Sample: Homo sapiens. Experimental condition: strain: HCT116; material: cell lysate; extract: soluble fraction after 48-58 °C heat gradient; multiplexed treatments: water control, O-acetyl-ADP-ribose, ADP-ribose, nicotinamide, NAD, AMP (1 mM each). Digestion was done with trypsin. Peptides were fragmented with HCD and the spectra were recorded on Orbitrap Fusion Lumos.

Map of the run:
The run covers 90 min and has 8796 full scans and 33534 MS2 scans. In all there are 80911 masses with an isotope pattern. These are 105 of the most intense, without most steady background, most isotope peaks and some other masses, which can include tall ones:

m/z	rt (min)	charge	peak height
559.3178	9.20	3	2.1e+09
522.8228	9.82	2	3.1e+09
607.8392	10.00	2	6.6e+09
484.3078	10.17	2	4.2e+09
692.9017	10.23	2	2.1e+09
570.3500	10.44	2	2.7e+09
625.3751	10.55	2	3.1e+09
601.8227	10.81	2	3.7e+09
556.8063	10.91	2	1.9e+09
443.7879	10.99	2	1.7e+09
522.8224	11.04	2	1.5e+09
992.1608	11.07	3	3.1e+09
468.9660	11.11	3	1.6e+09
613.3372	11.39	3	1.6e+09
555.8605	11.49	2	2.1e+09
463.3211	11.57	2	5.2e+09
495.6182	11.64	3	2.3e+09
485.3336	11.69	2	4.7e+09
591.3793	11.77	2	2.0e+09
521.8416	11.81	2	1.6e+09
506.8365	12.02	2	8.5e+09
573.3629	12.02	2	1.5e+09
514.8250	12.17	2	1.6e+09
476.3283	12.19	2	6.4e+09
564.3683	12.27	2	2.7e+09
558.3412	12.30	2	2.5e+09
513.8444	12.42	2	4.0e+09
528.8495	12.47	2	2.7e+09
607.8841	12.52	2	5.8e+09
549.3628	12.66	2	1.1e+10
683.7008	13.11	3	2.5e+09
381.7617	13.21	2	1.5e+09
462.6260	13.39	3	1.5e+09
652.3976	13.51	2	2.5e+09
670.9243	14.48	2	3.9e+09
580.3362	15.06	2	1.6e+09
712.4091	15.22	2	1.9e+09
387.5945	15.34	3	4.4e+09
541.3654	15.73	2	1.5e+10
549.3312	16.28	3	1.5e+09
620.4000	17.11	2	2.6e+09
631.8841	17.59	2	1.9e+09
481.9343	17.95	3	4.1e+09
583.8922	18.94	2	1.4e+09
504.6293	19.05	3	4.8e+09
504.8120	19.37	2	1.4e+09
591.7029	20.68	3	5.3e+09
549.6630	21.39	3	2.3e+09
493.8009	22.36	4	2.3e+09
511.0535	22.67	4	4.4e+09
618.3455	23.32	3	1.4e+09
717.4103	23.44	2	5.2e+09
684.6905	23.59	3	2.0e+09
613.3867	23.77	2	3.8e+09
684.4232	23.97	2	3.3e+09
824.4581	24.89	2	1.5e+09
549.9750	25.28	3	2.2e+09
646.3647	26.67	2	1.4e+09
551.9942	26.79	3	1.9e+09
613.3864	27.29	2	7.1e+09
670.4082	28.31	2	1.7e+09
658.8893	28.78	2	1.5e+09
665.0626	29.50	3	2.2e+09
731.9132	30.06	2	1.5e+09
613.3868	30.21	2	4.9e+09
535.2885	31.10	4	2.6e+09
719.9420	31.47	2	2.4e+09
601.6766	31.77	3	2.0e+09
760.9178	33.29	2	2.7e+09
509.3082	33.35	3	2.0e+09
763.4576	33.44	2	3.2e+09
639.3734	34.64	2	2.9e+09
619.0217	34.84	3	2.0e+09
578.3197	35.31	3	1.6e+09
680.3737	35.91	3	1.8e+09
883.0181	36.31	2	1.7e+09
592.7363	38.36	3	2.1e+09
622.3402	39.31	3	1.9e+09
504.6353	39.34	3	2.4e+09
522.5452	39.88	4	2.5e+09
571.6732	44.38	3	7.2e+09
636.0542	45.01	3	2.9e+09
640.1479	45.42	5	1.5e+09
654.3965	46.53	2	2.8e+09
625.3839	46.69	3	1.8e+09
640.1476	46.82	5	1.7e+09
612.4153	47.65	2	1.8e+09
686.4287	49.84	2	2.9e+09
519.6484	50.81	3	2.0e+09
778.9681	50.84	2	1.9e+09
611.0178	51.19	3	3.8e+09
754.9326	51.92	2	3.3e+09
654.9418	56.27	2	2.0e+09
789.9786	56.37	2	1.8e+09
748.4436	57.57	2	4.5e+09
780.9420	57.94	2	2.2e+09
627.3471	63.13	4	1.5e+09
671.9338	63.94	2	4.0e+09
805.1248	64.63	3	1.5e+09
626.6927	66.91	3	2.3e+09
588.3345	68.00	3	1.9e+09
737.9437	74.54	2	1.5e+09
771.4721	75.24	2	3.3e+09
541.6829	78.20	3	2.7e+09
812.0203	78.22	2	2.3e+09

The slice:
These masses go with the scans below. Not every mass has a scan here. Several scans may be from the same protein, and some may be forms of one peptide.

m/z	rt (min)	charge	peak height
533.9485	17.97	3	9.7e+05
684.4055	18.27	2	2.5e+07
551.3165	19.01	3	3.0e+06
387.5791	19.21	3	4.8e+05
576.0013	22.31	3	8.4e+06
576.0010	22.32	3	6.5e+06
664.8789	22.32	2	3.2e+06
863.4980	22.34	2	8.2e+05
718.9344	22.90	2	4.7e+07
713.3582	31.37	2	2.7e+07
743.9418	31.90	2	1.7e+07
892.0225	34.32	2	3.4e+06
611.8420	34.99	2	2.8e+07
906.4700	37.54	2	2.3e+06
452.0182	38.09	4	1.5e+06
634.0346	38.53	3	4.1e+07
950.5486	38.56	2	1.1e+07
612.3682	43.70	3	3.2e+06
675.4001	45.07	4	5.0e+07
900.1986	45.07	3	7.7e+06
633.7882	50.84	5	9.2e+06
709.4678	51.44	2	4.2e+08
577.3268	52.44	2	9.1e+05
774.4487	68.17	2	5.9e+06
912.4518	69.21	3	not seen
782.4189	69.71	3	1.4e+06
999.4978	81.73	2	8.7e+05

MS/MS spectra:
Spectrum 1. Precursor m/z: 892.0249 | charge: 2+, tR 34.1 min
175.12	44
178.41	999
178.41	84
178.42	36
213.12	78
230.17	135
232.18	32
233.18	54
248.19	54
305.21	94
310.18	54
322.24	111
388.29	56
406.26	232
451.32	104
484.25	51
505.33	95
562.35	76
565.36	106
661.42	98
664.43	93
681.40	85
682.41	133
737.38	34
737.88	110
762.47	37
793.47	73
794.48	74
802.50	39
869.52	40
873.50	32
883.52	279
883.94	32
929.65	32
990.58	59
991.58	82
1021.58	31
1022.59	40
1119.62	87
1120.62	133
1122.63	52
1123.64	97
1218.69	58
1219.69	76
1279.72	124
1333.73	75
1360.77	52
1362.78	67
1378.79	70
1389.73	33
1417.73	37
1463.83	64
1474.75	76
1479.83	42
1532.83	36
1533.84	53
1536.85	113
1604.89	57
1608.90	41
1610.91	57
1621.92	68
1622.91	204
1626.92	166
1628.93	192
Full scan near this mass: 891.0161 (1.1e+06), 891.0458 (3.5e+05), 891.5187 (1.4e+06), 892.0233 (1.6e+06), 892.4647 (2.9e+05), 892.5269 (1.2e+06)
Hits:
  [TMTpro]-TVGVTEVEVNK[TMTpro] (prob. 99%)
Interpreted peaks:
175.12	44	?
178.41	999	?
178.41	84	?
178.42	36	?
213.12	78	?
230.17	135	?
232.18	32	?
233.18	54	?
248.19	54	?
305.21	94	intact tag
310.18	54	?
322.24	111	?
388.29	56	?
406.26	232	b1
451.32	104	y1
484.25	51	?
505.33	95	b2
562.35	76	b3
565.36	106	y2
661.42	98	b4
664.43	93	y3
681.40	85	?
682.41	133	?
737.38	34	?
737.88	110	?
762.47	37	b5
793.47	73	y4
794.48	74	y4 13C
802.50	39	?
869.52	40	?
873.50	32	b6-H2O
883.52	279	precursor-NH3++
883.94	32	?
929.65	32	?
990.58	59	b7
991.58	82	?
1021.58	31	y6
1022.59	40	?
1119.62	87	b8
1120.62	133	?
1122.63	52	y7
1123.64	97	?
1218.69	58	b9
1219.69	76	b9 13C
1279.72	124	?
1333.73	75	?
1360.77	52	y10-NH3
1362.78	67	?
1378.79	70	?
1389.73	33	?
1417.73	37	?
1463.83	64	?
1474.75	76	?
1479.83	42	?
1532.83	36	?
1533.84	53	?
1536.85	113	?
1604.89	57	?
1608.90	41	?
1610.91	57	?
1621.92	68	?
1622.91	204	?
1626.92	166	?
1628.93	192	?

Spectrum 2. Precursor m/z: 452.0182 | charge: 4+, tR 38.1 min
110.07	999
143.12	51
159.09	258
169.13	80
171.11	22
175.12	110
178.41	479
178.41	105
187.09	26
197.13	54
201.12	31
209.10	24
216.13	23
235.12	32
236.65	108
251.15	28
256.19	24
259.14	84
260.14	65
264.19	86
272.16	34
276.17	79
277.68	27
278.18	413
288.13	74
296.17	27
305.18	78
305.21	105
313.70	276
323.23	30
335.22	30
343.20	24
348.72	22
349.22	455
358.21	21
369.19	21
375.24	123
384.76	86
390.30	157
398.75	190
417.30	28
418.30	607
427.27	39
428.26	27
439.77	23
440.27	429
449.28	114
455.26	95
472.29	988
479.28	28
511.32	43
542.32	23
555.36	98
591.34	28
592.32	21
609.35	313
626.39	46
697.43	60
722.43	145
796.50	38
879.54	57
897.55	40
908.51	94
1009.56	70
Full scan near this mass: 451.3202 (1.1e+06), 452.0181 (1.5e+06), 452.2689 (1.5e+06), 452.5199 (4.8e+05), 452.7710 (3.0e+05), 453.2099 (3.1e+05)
Hits:
  [TMTpro]-IHAAVTWIHPVTR (prob. 99%)
Interpreted peaks:
110.07	999	immonium H
143.12	51	AV-CO internal
159.09	258	immonium W
169.13	80	PV-CO internal
171.11	22	AV internal
175.12	110	y1
178.41	479	?
178.41	105	?
187.09	26	?
197.13	54	PV internal
201.12	31	VT internal
209.10	24	HA internal
216.13	23	?
235.12	32	HP internal
236.65	108	y4++
251.15	28	IH internal
256.19	24	?
259.14	84	y2-NH3
260.14	65	TW-CO internal
264.19	86	?
272.16	34	AVT internal
276.17	79	y2
277.68	27	?
278.18	413	b2++
288.13	74	TW internal
296.17	27	y5-H2O++
305.18	78	y5++
305.21	105	intact tag
313.70	276	b3++
323.23	30	?
335.22	30	?
343.20	24	AAVT internal
348.72	22	?
349.22	455	b4++
358.21	21	y3-NH3
369.19	21	?
375.24	123	y3
384.76	86	?
390.30	157	a1
398.75	190	b5++
417.30	28	?
418.30	607	b1
427.27	39	?
428.26	27	?
439.77	23	?
440.27	429	b6-H2O++
449.28	114	b6++
455.26	95	y4-NH3
472.29	988	y4
479.28	28	?
511.32	43	?
542.32	23	b7++
555.36	98	b2
591.34	28	y5-H2O
592.32	21	y5-NH3
609.35	313	y5
626.39	46	b3
697.43	60	b4
722.43	145	y6
796.50	38	b5
879.54	57	b6-H2O
897.55	40	b6
908.51	94	y7
1009.56	70	y8

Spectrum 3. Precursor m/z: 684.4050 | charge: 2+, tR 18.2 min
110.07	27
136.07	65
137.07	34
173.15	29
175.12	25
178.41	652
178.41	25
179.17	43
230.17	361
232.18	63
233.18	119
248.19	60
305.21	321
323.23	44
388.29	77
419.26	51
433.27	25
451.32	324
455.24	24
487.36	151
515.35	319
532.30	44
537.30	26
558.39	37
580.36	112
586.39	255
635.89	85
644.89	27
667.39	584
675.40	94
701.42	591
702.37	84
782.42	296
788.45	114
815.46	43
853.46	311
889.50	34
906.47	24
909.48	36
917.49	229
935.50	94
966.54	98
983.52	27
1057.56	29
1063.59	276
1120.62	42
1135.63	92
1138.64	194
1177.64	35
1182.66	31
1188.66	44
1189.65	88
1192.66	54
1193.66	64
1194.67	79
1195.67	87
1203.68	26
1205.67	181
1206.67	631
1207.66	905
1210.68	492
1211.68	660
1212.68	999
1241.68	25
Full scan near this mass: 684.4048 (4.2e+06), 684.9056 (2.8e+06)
Hits:
  [TMTpro]-PLADSEK[TMTpro] (prob. 99%)
Interpreted peaks:
110.07	27	?
136.07	65	?
137.07	34	?
173.15	29	?
175.12	25	?
178.41	652	?
178.41	25	?
179.17	43	?
230.17	361	?
232.18	63	?
233.18	119	?
248.19	60	?
305.21	321	intact tag
323.23	44	?
388.29	77	?
419.26	51	?
433.27	25	?
451.32	324	y1
455.24	24	?
487.36	151	a2
515.35	319	b2
532.30	44	?
537.30	26	?
558.39	37	a3
580.36	112	y2
586.39	255	b3
635.89	85	?
644.89	27	?
667.39	584	y3
675.40	94	precursor-H2O++
701.42	591	b4
702.37	84	?
782.42	296	y4
788.45	114	b5
815.46	43	?
853.46	311	y5
889.50	34	a6
906.47	24	?
909.48	36	?
917.49	229	b6
935.50	94	?
966.54	98	y6
983.52	27	?
1057.56	29	?
1063.59	276	?
1120.62	42	?
1135.63	92	?
1138.64	194	?
1177.64	35	?
1182.66	31	?
1188.66	44	?
1189.65	88	?
1192.66	54	?
1193.66	64	?
1194.67	79	?
1195.67	87	?
1203.68	26	?
1205.67	181	?
1206.67	631	?
1207.66	905	?
1210.68	492	?
1211.68	660	?
1212.68	999	?
1241.68	25	?

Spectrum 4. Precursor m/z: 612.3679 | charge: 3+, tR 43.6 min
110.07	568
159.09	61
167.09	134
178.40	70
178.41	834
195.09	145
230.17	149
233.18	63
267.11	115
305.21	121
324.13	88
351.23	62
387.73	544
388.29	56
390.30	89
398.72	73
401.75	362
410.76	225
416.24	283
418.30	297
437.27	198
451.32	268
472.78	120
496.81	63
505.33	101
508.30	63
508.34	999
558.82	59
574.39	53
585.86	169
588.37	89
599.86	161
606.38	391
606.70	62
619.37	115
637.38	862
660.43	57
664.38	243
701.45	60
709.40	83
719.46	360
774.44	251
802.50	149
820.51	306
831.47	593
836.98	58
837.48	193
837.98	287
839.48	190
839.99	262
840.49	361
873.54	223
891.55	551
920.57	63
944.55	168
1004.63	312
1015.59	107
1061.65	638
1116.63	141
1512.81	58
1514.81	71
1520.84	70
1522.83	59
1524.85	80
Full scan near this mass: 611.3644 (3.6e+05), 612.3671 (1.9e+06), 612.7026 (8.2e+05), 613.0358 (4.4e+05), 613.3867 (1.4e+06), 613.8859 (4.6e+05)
Hits:
  [TMTpro]-ISTITALGHEGK[TMTpro] (prob. 99%)
Interpreted peaks:
110.07	568	immonium H
159.09	61	?
167.09	134	GH-CO internal
178.40	70	?
178.41	834	?
195.09	145	GH internal
230.17	149	?
233.18	63	?
267.11	115	HE internal
305.21	121	intact tag
324.13	88	GHE internal
351.23	62	?
387.73	544	y4++
388.29	56	?
390.30	89	a1
398.72	73	?
401.75	362	?
410.76	225	?
416.24	283	y5++
418.30	297	b1
437.27	198	?
451.32	268	y1
472.78	120	y6++
496.81	63	?
505.33	101	b2
508.30	63	y7++
508.34	999	y2
558.82	59	y8++
574.39	53	?
585.86	169	?
588.37	89	b3-H2O
599.86	161	b9++
606.38	391	b3
606.70	62	?
619.37	115	y3-H2O
637.38	862	y3
660.43	57	?
664.38	243	b10++
701.45	60	b4-H2O
709.40	83	y11++
719.46	360	b4
774.44	251	y4
802.50	149	b5-H2O
820.51	306	b5
831.47	593	y5
836.98	58	?
837.48	193	?
837.98	287	?
839.48	190	?
839.99	262	?
840.49	361	?
873.54	223	b6-H2O
891.55	551	b6
920.57	63	?
944.55	168	y6
1004.63	312	b7
1015.59	107	y7
1061.65	638	b8
1116.63	141	y8
1512.81	58	?
1514.81	71	?
1520.84	70	?
1522.83	59	?
1524.85	80	?

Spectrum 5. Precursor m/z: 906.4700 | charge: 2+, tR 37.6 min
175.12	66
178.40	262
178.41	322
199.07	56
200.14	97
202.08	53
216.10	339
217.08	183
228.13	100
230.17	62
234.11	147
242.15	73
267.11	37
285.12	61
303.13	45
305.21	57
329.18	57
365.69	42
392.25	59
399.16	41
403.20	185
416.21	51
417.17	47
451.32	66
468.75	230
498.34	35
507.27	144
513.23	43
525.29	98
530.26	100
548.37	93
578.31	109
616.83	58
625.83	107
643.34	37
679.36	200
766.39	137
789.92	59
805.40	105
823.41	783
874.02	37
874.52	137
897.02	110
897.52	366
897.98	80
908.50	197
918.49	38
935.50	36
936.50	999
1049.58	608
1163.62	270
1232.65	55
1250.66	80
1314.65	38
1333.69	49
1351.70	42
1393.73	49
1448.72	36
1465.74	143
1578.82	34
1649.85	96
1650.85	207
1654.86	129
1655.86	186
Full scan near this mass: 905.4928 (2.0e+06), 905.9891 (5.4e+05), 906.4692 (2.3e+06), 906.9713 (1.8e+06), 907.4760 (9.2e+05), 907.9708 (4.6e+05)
Hits:
  [TMTpro]-SDATSGILNSTNIQS (prob. 99%)
Interpreted peaks:
175.12	66	?
178.40	262	?
178.41	322	?
199.07	56	?
200.14	97	LN-CO internal
202.08	53	NS internal
216.10	339	y2-H2O
217.08	183	y2-NH3
228.13	100	LN internal
230.17	62	?
234.11	147	y2
242.15	73	IQ internal
267.11	37	?
285.12	61	NST-H2O internal
303.13	45	NST internal
305.21	57	intact tag
329.18	57	y3-H2O
365.69	42	?
392.25	59	b1
399.16	41	?
403.20	185	?
416.21	51	LNST internal
417.17	47	NSTN internal
451.32	66	?
468.75	230	?
498.34	35	?
507.27	144	b2
513.23	43	?
525.29	98	?
530.26	100	?
548.37	93	?
578.31	109	b3
616.83	58	?
625.83	107	?
643.34	37	?
679.36	200	b4
766.39	137	b5
789.92	59	?
805.40	105	b6-H2O
823.41	783	b6
874.02	37	?
874.52	137	?
897.02	110	?
897.52	366	?
897.98	80	?
908.50	197	a7
918.49	38	b7-H2O
935.50	36	?
936.50	999	b7
1049.58	608	b8
1163.62	270	b9
1232.65	55	b10-H2O
1250.66	80	b10
1314.65	38	?
1333.69	49	b11-H2O
1351.70	42	b11
1393.73	49	?
1448.72	36	b12-NH3
1465.74	143	b12
1578.82	34	b13
1649.85	96	?
1650.85	207	?
1654.86	129	?
1655.86	186	?

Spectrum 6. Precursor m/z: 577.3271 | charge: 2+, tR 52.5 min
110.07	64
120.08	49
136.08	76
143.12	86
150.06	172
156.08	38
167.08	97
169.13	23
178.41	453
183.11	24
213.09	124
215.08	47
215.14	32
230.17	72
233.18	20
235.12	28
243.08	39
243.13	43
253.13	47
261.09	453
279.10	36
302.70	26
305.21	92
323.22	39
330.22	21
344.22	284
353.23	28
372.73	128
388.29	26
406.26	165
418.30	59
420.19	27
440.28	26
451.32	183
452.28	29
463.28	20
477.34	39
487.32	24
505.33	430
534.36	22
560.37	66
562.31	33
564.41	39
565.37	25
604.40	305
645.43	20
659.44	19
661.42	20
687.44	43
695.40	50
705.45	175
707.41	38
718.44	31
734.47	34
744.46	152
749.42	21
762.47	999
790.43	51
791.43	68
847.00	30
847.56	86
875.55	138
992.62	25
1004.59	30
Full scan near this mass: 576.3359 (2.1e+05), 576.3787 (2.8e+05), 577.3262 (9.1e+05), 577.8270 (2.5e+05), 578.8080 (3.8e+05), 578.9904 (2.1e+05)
Hits:
  [TMTpro]-TVVTGIEM (prob. 99%)
Interpreted peaks:
110.07	64	?
120.08	49	?
136.08	76	?
143.12	86	?
150.06	172	y1
156.08	38	?
167.08	97	?
169.13	23	?
178.41	453	?
183.11	24	?
213.09	124	?
215.08	47	?
215.14	32	IE-CO internal
230.17	72	?
233.18	20	?
235.12	28	?
243.08	39	?
243.13	43	IE internal
253.13	47	?
261.09	453	y2-H2O
279.10	36	y2
302.70	26	?
305.21	92	intact tag
323.22	39	?
330.22	21	?
344.22	284	?
353.23	28	?
372.73	128	?
388.29	26	?
406.26	165	b1
418.30	59	?
420.19	27	?
440.28	26	?
451.32	183	?
452.28	29	?
463.28	20	?
477.34	39	a2
487.32	24	b2-H2O
505.33	430	b2
534.36	22	?
560.37	66	?
562.31	33	?
564.41	39	?
565.37	25	?
604.40	305	b3
645.43	20	?
659.44	19	?
661.42	20	?
687.44	43	b4-H2O
695.40	50	?
705.45	175	b4
707.41	38	?
718.44	31	?
734.47	34	?
744.46	152	b5-H2O
749.42	21	?
762.47	999	b5
790.43	51	?
791.43	68	?
847.00	30	?
847.56	86	a6
875.55	138	b6
992.62	25	?
1004.59	30	b7

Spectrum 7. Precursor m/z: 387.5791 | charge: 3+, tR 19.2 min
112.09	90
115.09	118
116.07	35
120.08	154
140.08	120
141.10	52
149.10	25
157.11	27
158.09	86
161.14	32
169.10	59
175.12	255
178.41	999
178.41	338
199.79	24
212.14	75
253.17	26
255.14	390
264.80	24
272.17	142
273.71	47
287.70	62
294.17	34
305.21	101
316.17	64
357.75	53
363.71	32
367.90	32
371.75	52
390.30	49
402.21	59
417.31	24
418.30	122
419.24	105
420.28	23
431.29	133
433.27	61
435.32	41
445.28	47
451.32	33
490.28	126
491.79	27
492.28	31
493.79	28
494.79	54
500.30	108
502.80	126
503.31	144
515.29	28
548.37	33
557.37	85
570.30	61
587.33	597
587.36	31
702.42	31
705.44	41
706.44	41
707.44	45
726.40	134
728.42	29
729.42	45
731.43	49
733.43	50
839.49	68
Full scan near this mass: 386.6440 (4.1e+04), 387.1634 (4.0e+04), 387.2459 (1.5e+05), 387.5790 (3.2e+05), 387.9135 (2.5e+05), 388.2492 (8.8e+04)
Hits:
  [TMTpro]-LRPAFPR (prob. 99%)
Interpreted peaks:
112.09	90	immonium R-NH3
115.09	118	?
116.07	35	?
120.08	154	immonium F
140.08	120	?
141.10	52	PA-CO internal
149.10	25	?
157.11	27	y1-H2O
158.09	86	y1-NH3
161.14	32	?
169.10	59	PA internal
175.12	255	y1
178.41	999	?
178.41	338	?
199.79	24	?
212.14	75	?
253.17	26	?
255.14	390	y2-NH3
264.80	24	?
272.17	142	y2
273.71	47	?
287.70	62	b2++
294.17	34	y5++
305.21	101	intact tag
316.17	64	PAF internal
357.75	53	?
363.71	32	y6-NH3++
367.90	32	?
371.75	52	b4++
390.30	49	a1
402.21	59	y3-NH3
417.31	24	?
418.30	122	b1
419.24	105	y3
420.28	23	?
431.29	133	?
433.27	61	?
435.32	41	?
445.28	47	b5++
451.32	33	?
490.28	126	y4
491.79	27	?
492.28	31	?
493.79	28	?
494.79	54	?
500.30	108	?
502.80	126	?
503.31	144	?
515.29	28	?
548.37	33	?
557.37	85	b2-NH3
570.30	61	y5-NH3
587.33	597	y5
587.36	31	?
702.42	31	?
705.44	41	?
706.44	41	?
707.44	45	?
726.40	134	y6-NH3
728.42	29	?
729.42	45	?
731.43	49	?
733.43	50	?
839.49	68	?

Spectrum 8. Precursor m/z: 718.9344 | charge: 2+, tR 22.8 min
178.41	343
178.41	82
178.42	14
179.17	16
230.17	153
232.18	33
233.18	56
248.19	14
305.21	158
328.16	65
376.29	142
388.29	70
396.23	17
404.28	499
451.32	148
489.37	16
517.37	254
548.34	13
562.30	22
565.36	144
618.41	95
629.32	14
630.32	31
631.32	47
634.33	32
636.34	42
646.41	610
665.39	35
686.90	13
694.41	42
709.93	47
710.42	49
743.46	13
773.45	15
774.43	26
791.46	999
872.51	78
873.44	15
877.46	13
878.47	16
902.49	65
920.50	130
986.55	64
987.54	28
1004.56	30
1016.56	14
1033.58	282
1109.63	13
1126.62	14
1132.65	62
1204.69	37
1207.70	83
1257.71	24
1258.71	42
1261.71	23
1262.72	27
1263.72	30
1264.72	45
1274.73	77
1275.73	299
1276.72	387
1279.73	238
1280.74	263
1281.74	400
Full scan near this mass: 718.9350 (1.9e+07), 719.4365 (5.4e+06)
Hits:
  [TMTpro]-VLEPENK[TMTpro] (prob. 99%)
Interpreted peaks:
178.41	343	?
178.41	82	?
178.42	14	?
179.17	16	?
230.17	153	?
232.18	33	?
233.18	56	?
248.19	14	?
305.21	158	intact tag
328.16	65	?
376.29	142	a1
388.29	70	?
396.23	17	y4++
404.28	499	b1
451.32	148	y1
489.37	16	a2
517.37	254	b2
548.34	13	y2-NH3
562.30	22	?
565.36	144	y2
618.41	95	a3
629.32	14	?
630.32	31	?
631.32	47	?
634.33	32	?
636.34	42	?
646.41	610	b3
665.39	35	?
686.90	13	?
694.41	42	y3
709.93	47	precursor-H2O++
710.42	49	precursor-NH3++
743.46	13	b4
773.45	15	y4-H2O
774.43	26	y4-NH3
791.46	999	y4
872.51	78	b5
873.44	15	?
877.46	13	?
878.47	16	?
902.49	65	y5-H2O
920.50	130	y5
986.55	64	b6
987.54	28	?
1004.56	30	?
1016.56	14	y6-NH3
1033.58	282	y6
1109.63	13	?
1126.62	14	?
1132.65	62	?
1204.69	37	?
1207.70	83	?
1257.71	24	?
1258.71	42	?
1261.71	23	?
1262.72	27	?
1263.72	30	?
1264.72	45	?
1274.73	77	?
1275.73	299	?
1276.72	387	?
1279.73	238	?
1280.74	263	?
1281.74	400	?

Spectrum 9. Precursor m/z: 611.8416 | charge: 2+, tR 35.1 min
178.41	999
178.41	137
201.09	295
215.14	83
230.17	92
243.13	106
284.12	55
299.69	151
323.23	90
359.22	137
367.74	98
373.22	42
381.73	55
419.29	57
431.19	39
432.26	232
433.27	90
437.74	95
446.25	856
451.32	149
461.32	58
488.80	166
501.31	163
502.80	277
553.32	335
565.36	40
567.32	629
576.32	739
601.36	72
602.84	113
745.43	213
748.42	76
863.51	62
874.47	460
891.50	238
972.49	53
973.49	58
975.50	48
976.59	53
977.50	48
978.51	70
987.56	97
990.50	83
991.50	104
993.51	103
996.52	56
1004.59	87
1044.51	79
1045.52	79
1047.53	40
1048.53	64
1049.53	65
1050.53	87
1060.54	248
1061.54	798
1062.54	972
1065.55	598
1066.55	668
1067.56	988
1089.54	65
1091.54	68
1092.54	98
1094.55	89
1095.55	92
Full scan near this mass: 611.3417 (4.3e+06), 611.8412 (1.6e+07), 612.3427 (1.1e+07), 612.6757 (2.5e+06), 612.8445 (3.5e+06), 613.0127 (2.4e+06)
Hits:
  [TMTpro]-RGPFELEA (prob. 95%)
Interpreted peaks:
178.41	999	?
178.41	137	?
201.09	295	y2-H2O
215.14	83	?
230.17	92	?
243.13	106	?
284.12	55	?
299.69	151	?
323.23	90	?
359.22	137	?
367.74	98	?
373.22	42	b4-NH3++
381.73	55	b4++
419.29	57	?
431.19	39	GPFE internal
432.26	232	?
433.27	90	?
437.74	95	b5-NH3++
446.25	856	b5++
451.32	149	?
461.32	58	b1
488.80	166	?
501.31	163	b2-NH3
502.80	277	b6++
553.32	335	?
565.36	40	?
567.32	629	b7++
576.32	739	?
601.36	72	?
602.84	113	precursor-H2O++
745.43	213	b4-NH3
748.42	76	?
863.51	62	a5
874.47	460	b5-NH3
891.50	238	b5
972.49	53	?
973.49	58	?
975.50	48	?
976.59	53	a6
977.50	48	?
978.51	70	?
987.56	97	b6-NH3
990.50	83	?
991.50	104	?
993.51	103	?
996.52	56	?
1004.59	87	b6
1044.51	79	?
1045.52	79	?
1047.53	40	?
1048.53	64	?
1049.53	65	?
1050.53	87	?
1060.54	248	?
1061.54	798	?
1062.54	972	?
1065.55	598	?
1066.55	668	?
1067.56	988	?
1089.54	65	?
1091.54	68	?
1092.54	98	?
1094.55	89	?
1095.55	92	?

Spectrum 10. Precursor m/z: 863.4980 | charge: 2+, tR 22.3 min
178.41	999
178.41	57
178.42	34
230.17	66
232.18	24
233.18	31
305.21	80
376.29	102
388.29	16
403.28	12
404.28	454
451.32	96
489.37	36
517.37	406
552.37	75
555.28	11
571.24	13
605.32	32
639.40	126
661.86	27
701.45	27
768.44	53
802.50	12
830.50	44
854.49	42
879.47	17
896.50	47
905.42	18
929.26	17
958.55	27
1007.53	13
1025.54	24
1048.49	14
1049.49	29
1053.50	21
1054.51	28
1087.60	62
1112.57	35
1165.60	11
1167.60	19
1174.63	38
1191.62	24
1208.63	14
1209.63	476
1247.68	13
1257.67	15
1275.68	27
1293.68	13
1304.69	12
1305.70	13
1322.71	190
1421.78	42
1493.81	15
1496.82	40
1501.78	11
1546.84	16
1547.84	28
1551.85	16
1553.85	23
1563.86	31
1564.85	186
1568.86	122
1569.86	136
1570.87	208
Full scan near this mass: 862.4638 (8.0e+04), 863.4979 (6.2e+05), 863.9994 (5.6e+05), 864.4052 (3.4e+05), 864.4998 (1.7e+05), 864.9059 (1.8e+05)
Hits:
  [TMTpro]-VLPSEQESTK[TMTpro] (prob. 99%)
Interpreted peaks:
178.41	999	?
178.41	57	?
178.42	34	?
230.17	66	?
232.18	24	?
233.18	31	?
305.21	80	intact tag
376.29	102	a1
388.29	16	?
403.28	12	?
404.28	454	b1
451.32	96	y1
489.37	36	a2
517.37	406	b2
552.37	75	y2
555.28	11	?
571.24	13	PSEQE internal
605.32	32	y8++
639.40	126	y3
661.86	27	y9++
701.45	27	b4
768.44	53	y4
802.50	12	a5
830.50	44	b5
854.49	42	precursor-H2O++
879.47	17	y5-NH3
896.50	47	y5
905.42	18	?
929.26	17	?
958.55	27	b6
1007.53	13	y6-H2O
1025.54	24	y6
1048.49	14	?
1049.49	29	?
1053.50	21	?
1054.51	28	?
1087.60	62	b7
1112.57	35	y7
1165.60	11	?
1167.60	19	?
1174.63	38	b8
1191.62	24	y8-H2O
1208.63	14	?
1209.63	476	y8
1247.68	13	a9
1257.67	15	b9-H2O
1275.68	27	b9
1293.68	13	?
1304.69	12	y9-H2O
1305.70	13	y9-H2O 13C
1322.71	190	y9
1421.78	42	?
1493.81	15	?
1496.82	40	?
1501.78	11	?
1546.84	16	?
1547.84	28	?
1551.85	16	?
1553.85	23	?
1563.86	31	?
1564.85	186	?
1568.86	122	?
1569.86	136	?
1570.87	208	?

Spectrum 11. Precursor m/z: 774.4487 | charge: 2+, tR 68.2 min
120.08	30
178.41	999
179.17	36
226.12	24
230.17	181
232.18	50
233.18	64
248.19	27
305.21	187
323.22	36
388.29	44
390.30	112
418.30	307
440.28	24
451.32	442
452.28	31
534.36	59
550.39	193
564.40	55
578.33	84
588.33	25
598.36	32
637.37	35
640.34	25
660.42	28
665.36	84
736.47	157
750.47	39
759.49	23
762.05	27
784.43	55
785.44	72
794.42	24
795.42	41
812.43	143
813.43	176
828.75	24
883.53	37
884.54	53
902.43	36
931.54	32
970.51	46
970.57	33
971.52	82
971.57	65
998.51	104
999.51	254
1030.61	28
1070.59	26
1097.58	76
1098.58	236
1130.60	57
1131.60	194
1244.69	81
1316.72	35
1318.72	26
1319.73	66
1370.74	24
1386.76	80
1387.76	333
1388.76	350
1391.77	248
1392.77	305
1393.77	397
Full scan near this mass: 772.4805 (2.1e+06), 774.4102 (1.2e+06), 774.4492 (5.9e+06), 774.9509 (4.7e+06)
Hits:
  [TMTpro]-IC[Carbamidomethyl]SFWVK[TMTpro] (prob. 99%)
Interpreted peaks:
120.08	30	immonium F
178.41	999	?
179.17	36	?
226.12	24	?
230.17	181	?
232.18	50	?
233.18	64	?
248.19	27	?
305.21	187	intact tag
323.22	36	?
388.29	44	?
390.30	112	a1
418.30	307	b1
440.28	24	?
451.32	442	y1
452.28	31	?
534.36	59	?
550.39	193	y2
564.40	55	?
578.33	84	b2
588.33	25	?
598.36	32	?
637.37	35	a3
640.34	25	?
660.42	28	?
665.36	84	b3
736.47	157	y3
750.47	39	?
759.49	23	?
762.05	27	?
784.43	55	a4
785.44	72	?
794.42	24	b4-H2O
795.42	41	?
812.43	143	b4
813.43	176	?
828.75	24	?
883.53	37	y4
884.54	53	?
902.43	36	?
931.54	32	?
970.51	46	a5
970.57	33	y5
971.52	82	?
971.57	65	?
998.51	104	b5
999.51	254	?
1030.61	28	?
1070.59	26	?
1097.58	76	b6
1098.58	236	?
1130.60	57	y6
1131.60	194	?
1244.69	81	?
1316.72	35	?
1318.72	26	?
1319.73	66	?
1370.74	24	?
1386.76	80	?
1387.76	333	?
1388.76	350	?
1391.77	248	?
1392.77	305	?
1393.77	397	?

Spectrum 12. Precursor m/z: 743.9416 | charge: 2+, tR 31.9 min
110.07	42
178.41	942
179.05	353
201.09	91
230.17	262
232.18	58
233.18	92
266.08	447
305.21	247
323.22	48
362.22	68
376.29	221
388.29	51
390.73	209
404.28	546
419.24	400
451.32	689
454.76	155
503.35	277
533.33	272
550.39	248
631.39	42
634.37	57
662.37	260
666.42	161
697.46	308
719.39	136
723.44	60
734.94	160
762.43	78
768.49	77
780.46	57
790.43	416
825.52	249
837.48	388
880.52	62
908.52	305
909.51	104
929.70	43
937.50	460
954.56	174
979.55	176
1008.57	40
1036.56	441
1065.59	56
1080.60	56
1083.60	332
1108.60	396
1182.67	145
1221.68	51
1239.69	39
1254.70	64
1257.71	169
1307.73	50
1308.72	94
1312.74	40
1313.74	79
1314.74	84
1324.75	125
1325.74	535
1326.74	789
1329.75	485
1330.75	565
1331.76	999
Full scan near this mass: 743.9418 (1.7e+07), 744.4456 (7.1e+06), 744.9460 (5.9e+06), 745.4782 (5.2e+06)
Hits:
  [TMTpro]-VEEGAFVK[TMTpro] (prob. 99%)
Interpreted peaks:
110.07	42	?
178.41	942	?
179.05	353	?
201.09	91	?
230.17	262	?
232.18	58	?
233.18	92	?
266.08	447	?
305.21	247	intact tag
323.22	48	?
362.22	68	?
376.29	221	a1
388.29	51	?
390.73	209	?
404.28	546	b1
419.24	400	?
451.32	689	y1
454.76	155	?
503.35	277	?
533.33	272	b2
550.39	248	y2
631.39	42	?
634.37	57	a3
662.37	260	b3
666.42	161	?
697.46	308	y3
719.39	136	b4
723.44	60	?
734.94	160	precursor-H2O++
762.43	78	a5
768.49	77	y4
780.46	57	?
790.43	416	b5
825.52	249	y5
837.48	388	?
880.52	62	?
908.52	305	?
909.51	104	a6
929.70	43	?
937.50	460	b6
954.56	174	y6
979.55	176	?
1008.57	40	a7
1036.56	441	b7
1065.59	56	y7-H2O
1080.60	56	?
1083.60	332	y7
1108.60	396	?
1182.67	145	?
1221.68	51	?
1239.69	39	?
1254.70	64	?
1257.71	169	?
1307.73	50	?
1308.72	94	?
1312.74	40	?
1313.74	79	?
1314.74	84	?
1324.75	125	?
1325.74	535	?
1326.74	789	?
1329.75	485	?
1330.75	565	?
1331.76	999	?

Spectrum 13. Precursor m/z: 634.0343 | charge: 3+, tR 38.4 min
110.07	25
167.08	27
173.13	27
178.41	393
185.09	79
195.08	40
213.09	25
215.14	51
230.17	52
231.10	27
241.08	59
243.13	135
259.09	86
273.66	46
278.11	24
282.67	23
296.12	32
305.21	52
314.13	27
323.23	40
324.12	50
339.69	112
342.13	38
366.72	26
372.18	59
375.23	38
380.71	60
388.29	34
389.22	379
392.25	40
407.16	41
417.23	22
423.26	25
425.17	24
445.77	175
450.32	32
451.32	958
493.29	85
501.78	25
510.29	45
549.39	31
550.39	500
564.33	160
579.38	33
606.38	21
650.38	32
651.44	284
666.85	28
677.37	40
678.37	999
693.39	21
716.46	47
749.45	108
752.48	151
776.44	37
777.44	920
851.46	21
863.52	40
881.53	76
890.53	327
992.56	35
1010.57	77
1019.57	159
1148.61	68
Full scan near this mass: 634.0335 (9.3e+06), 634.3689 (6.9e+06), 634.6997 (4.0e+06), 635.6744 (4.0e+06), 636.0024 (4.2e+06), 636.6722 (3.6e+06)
Hits:
  [TMTpro]-STANVLEETTVK[TMTpro] (prob. 99%)
Interpreted peaks:
110.07	25	?
167.08	27	?
173.13	27	?
178.41	393	?
185.09	79	?
195.08	40	?
213.09	25	ET-H2O internal
215.14	51	LE-CO internal
230.17	52	?
231.10	27	ET internal
241.08	59	EE-H2O internal
243.13	135	LE internal
259.09	86	EE internal
273.66	46	?
278.11	24	?
282.67	23	?
296.12	32	?
305.21	52	intact tag
314.13	27	?
323.23	40	?
324.12	50	?
339.69	112	?
342.13	38	?
366.72	26	?
372.18	59	LEE internal
375.23	38	?
380.71	60	?
388.29	34	?
389.22	379	?
392.25	40	b1
407.16	41	?
417.23	22	?
423.26	25	?
425.17	24	?
445.77	175	?
450.32	32	?
451.32	958	y1
493.29	85	b2
501.78	25	?
510.29	45	?
549.39	31	?
550.39	500	y2
564.33	160	b3
579.38	33	?
606.38	21	?
650.38	32	a4
651.44	284	y3
666.85	28	?
677.37	40	?
678.37	999	b4
693.39	21	?
716.46	47	?
749.45	108	a5
752.48	151	y4
776.44	37	?
777.44	920	b5
851.46	21	?
863.52	40	y5-H2O
881.53	76	y5
890.53	327	b6
992.56	35	y6-H2O
1010.57	77	y6
1019.57	159	b7
1148.61	68	b8

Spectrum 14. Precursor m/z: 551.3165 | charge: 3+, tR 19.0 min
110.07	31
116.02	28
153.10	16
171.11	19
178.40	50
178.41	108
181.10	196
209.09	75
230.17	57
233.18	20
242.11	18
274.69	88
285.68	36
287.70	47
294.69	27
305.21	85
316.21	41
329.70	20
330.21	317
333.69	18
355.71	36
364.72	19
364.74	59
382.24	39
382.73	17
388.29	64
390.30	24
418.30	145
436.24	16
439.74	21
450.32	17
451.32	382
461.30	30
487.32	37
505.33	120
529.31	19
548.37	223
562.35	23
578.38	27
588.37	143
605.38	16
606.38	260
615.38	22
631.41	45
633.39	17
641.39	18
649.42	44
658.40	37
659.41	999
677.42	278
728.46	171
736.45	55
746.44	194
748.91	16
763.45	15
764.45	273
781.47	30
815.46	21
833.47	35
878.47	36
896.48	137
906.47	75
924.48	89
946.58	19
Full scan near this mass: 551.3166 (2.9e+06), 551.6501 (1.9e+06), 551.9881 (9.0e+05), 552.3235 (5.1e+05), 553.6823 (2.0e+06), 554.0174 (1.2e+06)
Hits:
  [TMTpro]-LSTASC[Carbamidomethyl]PT[Dehydrated]PK[TMTpro] (prob. 85%)
Interpreted peaks:
110.07	31	?
116.02	28	?
153.10	16	PT[Dehydrated]-CO internal
171.11	19	?
178.40	50	?
178.41	108	?
181.10	196	PT[Dehydrated] internal
209.09	75	?
230.17	57	?
233.18	20	?
242.11	18	?
274.69	88	y2++
285.68	36	?
287.70	47	?
294.69	27	?
305.21	85	intact tag
316.21	41	y3++
329.70	20	?
330.21	317	?
333.69	18	?
355.71	36	?
364.72	19	?
364.74	59	y4++
382.24	39	?
382.73	17	?
388.29	64	?
390.30	24	a1
418.30	145	b1
436.24	16	y5-NH3++
439.74	21	?
450.32	17	?
451.32	382	y1
461.30	30	?
487.32	37	b2-H2O
505.33	120	b2
529.31	19	?
548.37	223	y2
562.35	23	?
578.38	27	a3
588.37	143	b3-H2O
605.38	16	?
606.38	260	b3
615.38	22	?
631.41	45	y3
633.39	17	?
641.39	18	?
649.42	44	a4
658.40	37	?
659.41	999	b4-H2O
677.42	278	b4
728.46	171	y4
736.45	55	a5
746.44	194	b5-H2O
748.91	16	?
763.45	15	?
764.45	273	b5
781.47	30	?
815.46	21	?
833.47	35	?
878.47	36	?
896.48	137	a6
906.47	75	b6-H2O
924.48	89	b6
946.58	19	?

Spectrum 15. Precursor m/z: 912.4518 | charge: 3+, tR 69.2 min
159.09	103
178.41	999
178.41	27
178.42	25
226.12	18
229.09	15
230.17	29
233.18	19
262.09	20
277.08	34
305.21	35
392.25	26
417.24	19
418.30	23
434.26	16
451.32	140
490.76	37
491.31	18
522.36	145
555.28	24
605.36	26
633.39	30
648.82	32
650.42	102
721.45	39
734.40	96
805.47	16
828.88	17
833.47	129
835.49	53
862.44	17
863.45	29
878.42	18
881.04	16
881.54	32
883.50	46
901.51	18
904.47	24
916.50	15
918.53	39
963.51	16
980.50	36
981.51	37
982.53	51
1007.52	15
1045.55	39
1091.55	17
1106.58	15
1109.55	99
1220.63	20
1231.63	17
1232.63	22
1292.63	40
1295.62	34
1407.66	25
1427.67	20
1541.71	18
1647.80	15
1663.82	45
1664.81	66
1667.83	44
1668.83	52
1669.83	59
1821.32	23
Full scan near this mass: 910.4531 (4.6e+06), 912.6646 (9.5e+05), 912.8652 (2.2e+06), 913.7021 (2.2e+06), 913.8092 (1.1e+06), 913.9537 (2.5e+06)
Hits:
  [TMTpro]-SVNEVM[Oxidation]EWMNNVM[Oxidation]NAQAK[TMTpro] (prob. 98%)
Interpreted peaks:
159.09	103	immonium W
178.41	999	?
178.41	27	?
178.42	25	?
226.12	18	?
229.09	15	?
230.17	29	?
233.18	19	?
262.09	20	?
277.08	34	?
305.21	35	intact tag
392.25	26	b1
417.24	19	?
418.30	23	?
434.26	16	?
451.32	140	y1
490.76	37	?
491.31	18	b2
522.36	145	y2
555.28	24	?
605.36	26	b3
633.39	30	y3-NH3
648.82	32	?
650.42	102	y3
721.45	39	y4
734.40	96	b4
805.47	16	a5
828.88	17	?
833.47	129	b5
835.49	53	y5
862.44	17	?
863.45	29	?
878.42	18	?
881.04	16	?
881.54	32	?
883.50	46	?
901.51	18	?
904.47	24	?
916.50	15	b6-CH4SO
918.53	39	y6-CH4SO
963.51	16	?
980.50	36	b6
981.51	37	b6 13C
982.53	51	y6
1007.52	15	?
1045.55	39	b7-CH4SO
1091.55	17	?
1106.58	15	?
1109.55	99	b7
1220.63	20	?
1231.63	17	b8-CH4SO
1232.63	22	b8-CH4SO 13C
1292.63	40	?
1295.62	34	b8
1407.66	25	?
1427.67	20	?
1541.71	18	?
1647.80	15	?
1663.82	45	?
1664.81	66	?
1667.83	44	?
1668.83	52	?
1669.83	59	?
1821.32	23	?

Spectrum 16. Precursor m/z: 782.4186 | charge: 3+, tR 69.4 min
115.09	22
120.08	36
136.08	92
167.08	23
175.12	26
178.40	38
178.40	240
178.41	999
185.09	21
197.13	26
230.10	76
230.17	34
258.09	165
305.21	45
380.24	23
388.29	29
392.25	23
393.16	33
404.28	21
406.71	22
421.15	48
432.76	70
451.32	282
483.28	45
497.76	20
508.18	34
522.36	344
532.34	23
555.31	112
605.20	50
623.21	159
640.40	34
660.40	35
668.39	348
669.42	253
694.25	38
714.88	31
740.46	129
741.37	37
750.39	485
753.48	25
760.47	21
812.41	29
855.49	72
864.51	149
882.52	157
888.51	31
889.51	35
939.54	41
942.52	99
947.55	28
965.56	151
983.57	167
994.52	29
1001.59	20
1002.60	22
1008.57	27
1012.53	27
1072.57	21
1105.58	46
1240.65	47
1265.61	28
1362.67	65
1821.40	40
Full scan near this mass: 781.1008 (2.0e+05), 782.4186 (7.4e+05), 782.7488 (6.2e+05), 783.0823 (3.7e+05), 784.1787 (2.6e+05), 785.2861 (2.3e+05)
Hits:
  [TMTpro]-SYLITTPC[Carbamidomethyl]YSDAFAK[TMTpro] (prob. 99%)
Interpreted peaks:
115.09	22	?
120.08	36	immonium F
136.08	92	immonium Y
167.08	23	?
175.12	26	?
178.40	38	?
178.40	240	?
178.41	999	?
185.09	21	?
197.13	26	?
230.10	76	PC[Carbamidomethyl]-CO internal
230.17	34	?
258.09	165	PC[Carbamidomethyl] internal
305.21	45	intact tag
380.24	23	?
388.29	29	?
392.25	23	b1
393.16	33	?
404.28	21	?
406.71	22	?
421.15	48	PC[Carbamidomethyl]Y internal
432.76	70	?
451.32	282	y1
483.28	45	?
497.76	20	?
508.18	34	PC[Carbamidomethyl]YS internal
522.36	344	y2
532.34	23	?
555.31	112	b2
605.20	50	?
623.21	159	PC[Carbamidomethyl]YSD internal
640.40	34	a3
660.40	35	?
668.39	348	b3
669.42	253	y3
694.25	38	PC[Carbamidomethyl]YSDA internal
714.88	31	?
740.46	129	y4
741.37	37	?
750.39	485	?
753.48	25	?
760.47	21	?
812.41	29	?
855.49	72	y5
864.51	149	b5-H2O
882.52	157	b5
888.51	31	?
889.51	35	?
939.54	41	?
942.52	99	y6
947.55	28	?
965.56	151	b6-H2O
983.57	167	b6
994.52	29	?
1001.59	20	?
1002.60	22	?
1008.57	27	?
1012.53	27	?
1072.57	21	?
1105.58	46	y7
1240.65	47	b8
1265.61	28	y8
1362.67	65	y9
1821.40	40	?

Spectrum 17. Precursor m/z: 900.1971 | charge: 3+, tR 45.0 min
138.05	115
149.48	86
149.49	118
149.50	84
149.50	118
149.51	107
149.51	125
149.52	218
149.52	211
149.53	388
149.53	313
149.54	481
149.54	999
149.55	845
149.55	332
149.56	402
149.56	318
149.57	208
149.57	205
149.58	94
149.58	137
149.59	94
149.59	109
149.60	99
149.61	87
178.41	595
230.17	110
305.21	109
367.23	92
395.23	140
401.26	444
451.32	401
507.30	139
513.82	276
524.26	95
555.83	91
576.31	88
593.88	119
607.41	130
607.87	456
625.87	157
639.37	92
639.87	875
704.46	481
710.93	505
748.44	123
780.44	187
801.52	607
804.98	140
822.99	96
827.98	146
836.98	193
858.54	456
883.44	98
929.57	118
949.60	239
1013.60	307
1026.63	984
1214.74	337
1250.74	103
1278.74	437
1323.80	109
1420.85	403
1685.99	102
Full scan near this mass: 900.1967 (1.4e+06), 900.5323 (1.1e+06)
Hits:
  [TMTpro]-M[Oxidation]EK[TMTpro]PPAPPSLPAGPPGVK[TMTpro] (prob. 99%)
Interpreted peaks:
138.05	115	?
149.48	86	?
149.49	118	?
149.50	84	?
149.50	118	?
149.51	107	?
149.51	125	?
149.52	218	?
149.52	211	?
149.53	388	?
149.53	313	?
149.54	481	?
149.54	999	?
149.55	845	?
149.55	332	?
149.56	402	?
149.56	318	?
149.57	208	?
149.57	205	?
149.58	94	?
149.58	137	?
149.59	94	?
149.59	109	?
149.60	99	?
149.61	87	?
178.41	595	?
230.17	110	?
305.21	109	intact tag
367.23	92	?
395.23	140	PPSL internal
401.26	444	y5++
451.32	401	y1
507.30	139	b3++
513.82	276	y8++
524.26	95	?
555.83	91	b4++
576.31	88	?
593.88	119	?
607.41	130	y3
607.87	456	?
625.87	157	?
639.37	92	?
639.87	875	b6++
704.46	481	y4
710.93	505	y12++
748.44	123	?
780.44	187	b9++
801.52	607	y5
804.98	140	?
822.99	96	?
827.98	146	b10-H2O++
836.98	193	b10++
858.54	456	y6
883.44	98	?
929.57	118	y7
949.60	239	b3-CH4SO
1013.60	307	b3
1026.63	984	y8
1214.74	337	b6-CH4SO
1250.74	103	a6
1278.74	437	b6
1323.80	109	y11
1420.85	403	y12
1685.99	102	y15

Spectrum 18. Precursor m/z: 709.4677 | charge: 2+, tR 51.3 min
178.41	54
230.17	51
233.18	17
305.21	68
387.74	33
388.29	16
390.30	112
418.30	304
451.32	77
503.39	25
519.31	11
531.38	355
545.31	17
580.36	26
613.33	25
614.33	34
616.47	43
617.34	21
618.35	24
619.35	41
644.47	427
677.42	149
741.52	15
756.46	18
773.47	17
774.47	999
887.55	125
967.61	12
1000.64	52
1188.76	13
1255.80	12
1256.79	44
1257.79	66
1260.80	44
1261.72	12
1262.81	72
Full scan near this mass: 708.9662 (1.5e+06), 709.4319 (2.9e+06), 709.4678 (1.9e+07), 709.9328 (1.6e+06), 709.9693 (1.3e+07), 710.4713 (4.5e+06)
Hits:
  [TMTpro]-IILPPEK[TMTpro] (prob. 99%)
Interpreted peaks:
178.41	54	?
230.17	51	?
233.18	17	?
305.21	68	intact tag
387.74	33	y4++
388.29	16	?
390.30	112	a1
418.30	304	b1
451.32	77	y1
503.39	25	a2
519.31	11	?
531.38	355	b2
545.31	17	?
580.36	26	y2
613.33	25	?
614.33	34	?
616.47	43	a3
617.34	21	?
618.35	24	?
619.35	41	?
644.47	427	b3
677.42	149	y3
741.52	15	b4
756.46	18	y4-H2O
773.47	17	?
774.47	999	y4
887.55	125	y5
967.61	12	b6
1000.64	52	y6
1188.76	13	?
1255.80	12	?
1256.79	44	?
1257.79	66	?
1260.80	44	?
1261.72	12	?
1262.81	72	?

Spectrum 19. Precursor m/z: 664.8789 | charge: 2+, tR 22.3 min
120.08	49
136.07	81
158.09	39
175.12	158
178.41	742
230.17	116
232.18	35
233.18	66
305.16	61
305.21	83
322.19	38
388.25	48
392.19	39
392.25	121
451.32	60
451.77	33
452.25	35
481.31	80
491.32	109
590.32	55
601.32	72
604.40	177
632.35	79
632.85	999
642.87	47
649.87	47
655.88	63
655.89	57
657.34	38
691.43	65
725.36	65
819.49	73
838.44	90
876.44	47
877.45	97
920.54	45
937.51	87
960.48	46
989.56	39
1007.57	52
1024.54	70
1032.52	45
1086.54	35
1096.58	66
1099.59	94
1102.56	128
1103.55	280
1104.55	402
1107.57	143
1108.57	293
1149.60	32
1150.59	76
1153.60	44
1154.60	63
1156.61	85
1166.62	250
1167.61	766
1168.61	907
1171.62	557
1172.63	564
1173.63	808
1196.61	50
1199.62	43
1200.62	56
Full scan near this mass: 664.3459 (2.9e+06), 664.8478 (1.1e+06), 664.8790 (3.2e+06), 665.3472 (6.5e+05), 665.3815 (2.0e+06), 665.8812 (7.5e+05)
Hits:
  [TMTpro]-SVLSQTSFR (prob. 45%)
  [TMTpro]-SVISQTSFR (prob. 45%)
Interpreted peaks (first sequence):
120.08	49	immonium F
136.07	81	?
158.09	39	y1-NH3
175.12	158	y1
178.41	742	?
230.17	116	?
232.18	35	?
233.18	66	?
305.16	61	y2-NH3
305.21	83	intact tag
322.19	38	y2
388.25	48	?
392.19	39	y3-NH3
392.25	121	b1
451.32	60	?
451.77	33	?
452.25	35	?
481.31	80	?
491.32	109	b2
590.32	55	?
601.32	72	?
604.40	177	b3
632.35	79	?
632.85	999	?
642.87	47	?
649.87	47	?
655.88	63	precursor-H2O++
655.89	57	?
657.34	38	?
691.43	65	b4
725.36	65	y6
819.49	73	b5
838.44	90	y7
876.44	47	?
877.45	97	?
920.54	45	b6
937.51	87	y8
960.48	46	?
989.56	39	b7-H2O
1007.57	52	b7
1024.54	70	?
1032.52	45	?
1086.54	35	?
1096.58	66	?
1099.59	94	?
1102.56	128	?
1103.55	280	?
1104.55	402	?
1107.57	143	?
1108.57	293	?
1149.60	32	?
1150.59	76	?
1153.60	44	?
1154.60	63	?
1156.61	85	?
1166.62	250	?
1167.61	766	?
1168.61	907	?
1171.62	557	?
1172.63	564	?
1173.63	808	?
1196.61	50	?
1199.62	43	?
1200.62	56	?

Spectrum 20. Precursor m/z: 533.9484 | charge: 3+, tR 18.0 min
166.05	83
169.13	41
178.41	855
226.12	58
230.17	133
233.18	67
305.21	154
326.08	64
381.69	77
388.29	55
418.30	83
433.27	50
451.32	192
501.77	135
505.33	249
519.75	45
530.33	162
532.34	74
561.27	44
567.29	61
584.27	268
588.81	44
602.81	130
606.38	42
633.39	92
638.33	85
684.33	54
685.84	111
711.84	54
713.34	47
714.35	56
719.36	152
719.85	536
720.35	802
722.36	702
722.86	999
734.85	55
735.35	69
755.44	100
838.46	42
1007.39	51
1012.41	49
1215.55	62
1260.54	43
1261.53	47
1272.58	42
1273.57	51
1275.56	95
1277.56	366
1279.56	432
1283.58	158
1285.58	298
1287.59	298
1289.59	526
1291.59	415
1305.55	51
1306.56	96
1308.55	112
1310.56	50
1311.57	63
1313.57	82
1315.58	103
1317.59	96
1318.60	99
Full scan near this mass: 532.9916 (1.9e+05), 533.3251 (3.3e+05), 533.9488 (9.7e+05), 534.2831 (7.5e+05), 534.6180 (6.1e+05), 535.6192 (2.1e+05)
Hits: unassigned

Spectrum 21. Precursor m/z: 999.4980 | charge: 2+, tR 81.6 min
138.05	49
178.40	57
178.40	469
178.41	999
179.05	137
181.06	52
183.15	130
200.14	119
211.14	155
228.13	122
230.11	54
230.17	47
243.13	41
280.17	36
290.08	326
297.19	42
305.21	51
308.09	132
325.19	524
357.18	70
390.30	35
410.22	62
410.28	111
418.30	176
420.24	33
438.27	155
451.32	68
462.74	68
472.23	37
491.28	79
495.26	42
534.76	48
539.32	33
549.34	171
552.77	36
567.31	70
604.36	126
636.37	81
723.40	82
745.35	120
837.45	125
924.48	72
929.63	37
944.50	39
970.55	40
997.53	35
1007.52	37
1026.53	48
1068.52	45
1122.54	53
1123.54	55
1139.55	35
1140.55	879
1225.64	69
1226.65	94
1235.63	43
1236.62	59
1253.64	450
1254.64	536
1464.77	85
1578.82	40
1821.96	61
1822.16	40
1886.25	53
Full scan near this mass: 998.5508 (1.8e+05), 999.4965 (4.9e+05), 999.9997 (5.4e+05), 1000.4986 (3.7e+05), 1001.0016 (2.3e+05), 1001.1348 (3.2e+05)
Hits:
  [TMTpro]-LMSSNSTDLPLNIEC[Carbamidomethyl] (prob. 99%)
Interpreted peaks:
138.05	49	?
178.40	57	?
178.40	469	?
178.41	999	?
179.05	137	y1
181.06	52	?
183.15	130	?
200.14	119	?
211.14	155	?
228.13	122	?
230.11	54	?
230.17	47	?
243.13	41	?
280.17	36	?
290.08	326	y2-H2O
297.19	42	?
305.21	51	intact tag
308.09	132	y2
325.19	524	PLN internal
357.18	70	NIE internal
390.30	35	a1
410.22	62	?
410.28	111	?
418.30	176	b1
420.24	33	?
438.27	155	LPLN internal
451.32	68	?
462.74	68	?
472.23	37	?
491.28	79	?
495.26	42	?
534.76	48	?
539.32	33	?
549.34	171	b2
552.77	36	?
567.31	70	PLNIE internal
604.36	126	?
636.37	81	b3
723.40	82	b4
745.35	120	y6
837.45	125	b5
924.48	72	b6
929.63	37	?
944.50	39	?
970.55	40	?
997.53	35	?
1007.52	37	b7-H2O
1026.53	48	?
1068.52	45	?
1122.54	53	b8-H2O
1123.54	55	b8-H2O 13C
1139.55	35	?
1140.55	879	b8
1225.64	69	a9
1226.65	94	a9 13C
1235.63	43	b9-H2O
1236.62	59	b9-NH3
1253.64	450	b9
1254.64	536	b9 13C
1464.77	85	?
1578.82	40	?
1821.96	61	?
1822.16	40	?
1886.25	53	?

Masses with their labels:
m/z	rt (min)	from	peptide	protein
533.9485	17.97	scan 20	not assigned	-
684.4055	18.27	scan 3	[TMTpro]-PLADSEK[TMTpro]	AP3D1
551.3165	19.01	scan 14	[TMTpro]-LSTASC[Carbamidomethyl]PT[Dehydrated]PK[TMTpro]	GPHN
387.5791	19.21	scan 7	[TMTpro]-LRPAFPR	AP3D1
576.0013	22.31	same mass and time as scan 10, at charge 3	[TMTpro]-VLPSEQESTK[TMTpro]	RSF1
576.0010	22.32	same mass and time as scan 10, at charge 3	[TMTpro]-VLPSEQESTK[TMTpro]	RSF1
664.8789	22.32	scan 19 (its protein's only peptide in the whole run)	[TMTpro]-SVLSQTSFR (I or L uncertain)	BRSK2 (or a close relative) (rests on one peptide)
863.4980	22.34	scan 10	[TMTpro]-VLPSEQESTK[TMTpro]	RSF1
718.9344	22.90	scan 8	[TMTpro]-VLEPENK[TMTpro]	RSF1
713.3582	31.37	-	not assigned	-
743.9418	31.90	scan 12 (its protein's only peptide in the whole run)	[TMTpro]-VEEGAFVK[TMTpro]	DEF6 (rests on one peptide)
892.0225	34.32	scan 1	[TMTpro]-TVGVTEVEVNK[TMTpro]	GPHN
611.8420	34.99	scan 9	[TMTpro]-RGPFELEA	HSPH1
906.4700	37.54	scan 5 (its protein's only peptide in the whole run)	[TMTpro]-SDATSGILNSTNIQS	PRC1 (rests on one peptide)
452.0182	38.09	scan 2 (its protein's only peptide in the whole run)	[TMTpro]-IHAAVTWIHPVTR	MAP4K2 (rests on one peptide)
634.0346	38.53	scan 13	[TMTpro]-STANVLEETTVK[TMTpro]	RSF1
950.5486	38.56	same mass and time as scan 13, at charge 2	[TMTpro]-STANVLEETTVK[TMTpro]	RSF1
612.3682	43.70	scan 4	[TMTpro]-ISTITALGHEGK[TMTpro]	RSF1
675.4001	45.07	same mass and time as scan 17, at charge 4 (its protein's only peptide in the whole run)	[TMTpro]-M[Oxidation]EK[TMTpro]PPAPPSLPAGPPGVK[TMTpro]	SF3A2 (rests on one peptide)
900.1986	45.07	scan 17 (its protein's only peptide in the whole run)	[TMTpro]-M[Oxidation]EK[TMTpro]PPAPPSLPAGPPGVK[TMTpro]	SF3A2 (rests on one peptide)
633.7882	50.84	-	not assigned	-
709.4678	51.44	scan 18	[TMTpro]-IILPPEK[TMTpro]	TUFM
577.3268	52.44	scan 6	[TMTpro]-TVVTGIEM	TUFM
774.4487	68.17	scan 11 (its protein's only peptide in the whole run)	[TMTpro]-IC[Carbamidomethyl]SFWVK[TMTpro]	RBM22 (rests on one peptide)
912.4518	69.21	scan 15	[TMTpro]-SVNEVM[Oxidation]EWMNNVM[Oxidation]NAQAK[TMTpro]	HSPH1
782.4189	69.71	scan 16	[TMTpro]-SYLITTPC[Carbamidomethyl]YSDAFAK[TMTpro]	AP3D1
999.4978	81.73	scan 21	[TMTpro]-LMSSNSTDLPLNIEC[Carbamidomethyl]	HSPH1

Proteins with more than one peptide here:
- Scans 1 and 14: 2 peptides of Gephyrin (GPHN, Q9NQX3). These scans cover residues 279-288 and 487-497 of its 736 residues.
- Scans 3, 7 and 16: 3 peptides of AP-3 complex subunit delta-1 (AP3D1, O14617). These scans cover residues 181-187, 809-815 and 1046-1060 of its 1153 residues.
- Scans 4, 8, 10 and 13: 4 peptides of Remodeling and spacing factor 1 (RSF1, Q96T23). These scans cover residues 266-277, 428-439, 752-758 and 1329-1338 of its 1441 residues.
- Scans 6 and 18: 2 peptides of Elongation factor Tu, mitochondrial (TUFM, P49411). These scans cover residues 304-311 and 392-398 of its 455 residues.
- Scans 9, 15 and 21: 3 peptides of Heat shock protein 105 kDa (HSPH1, Q92598). These scans cover residues 276-290, 437-444 and 754-771 of its 858 residues.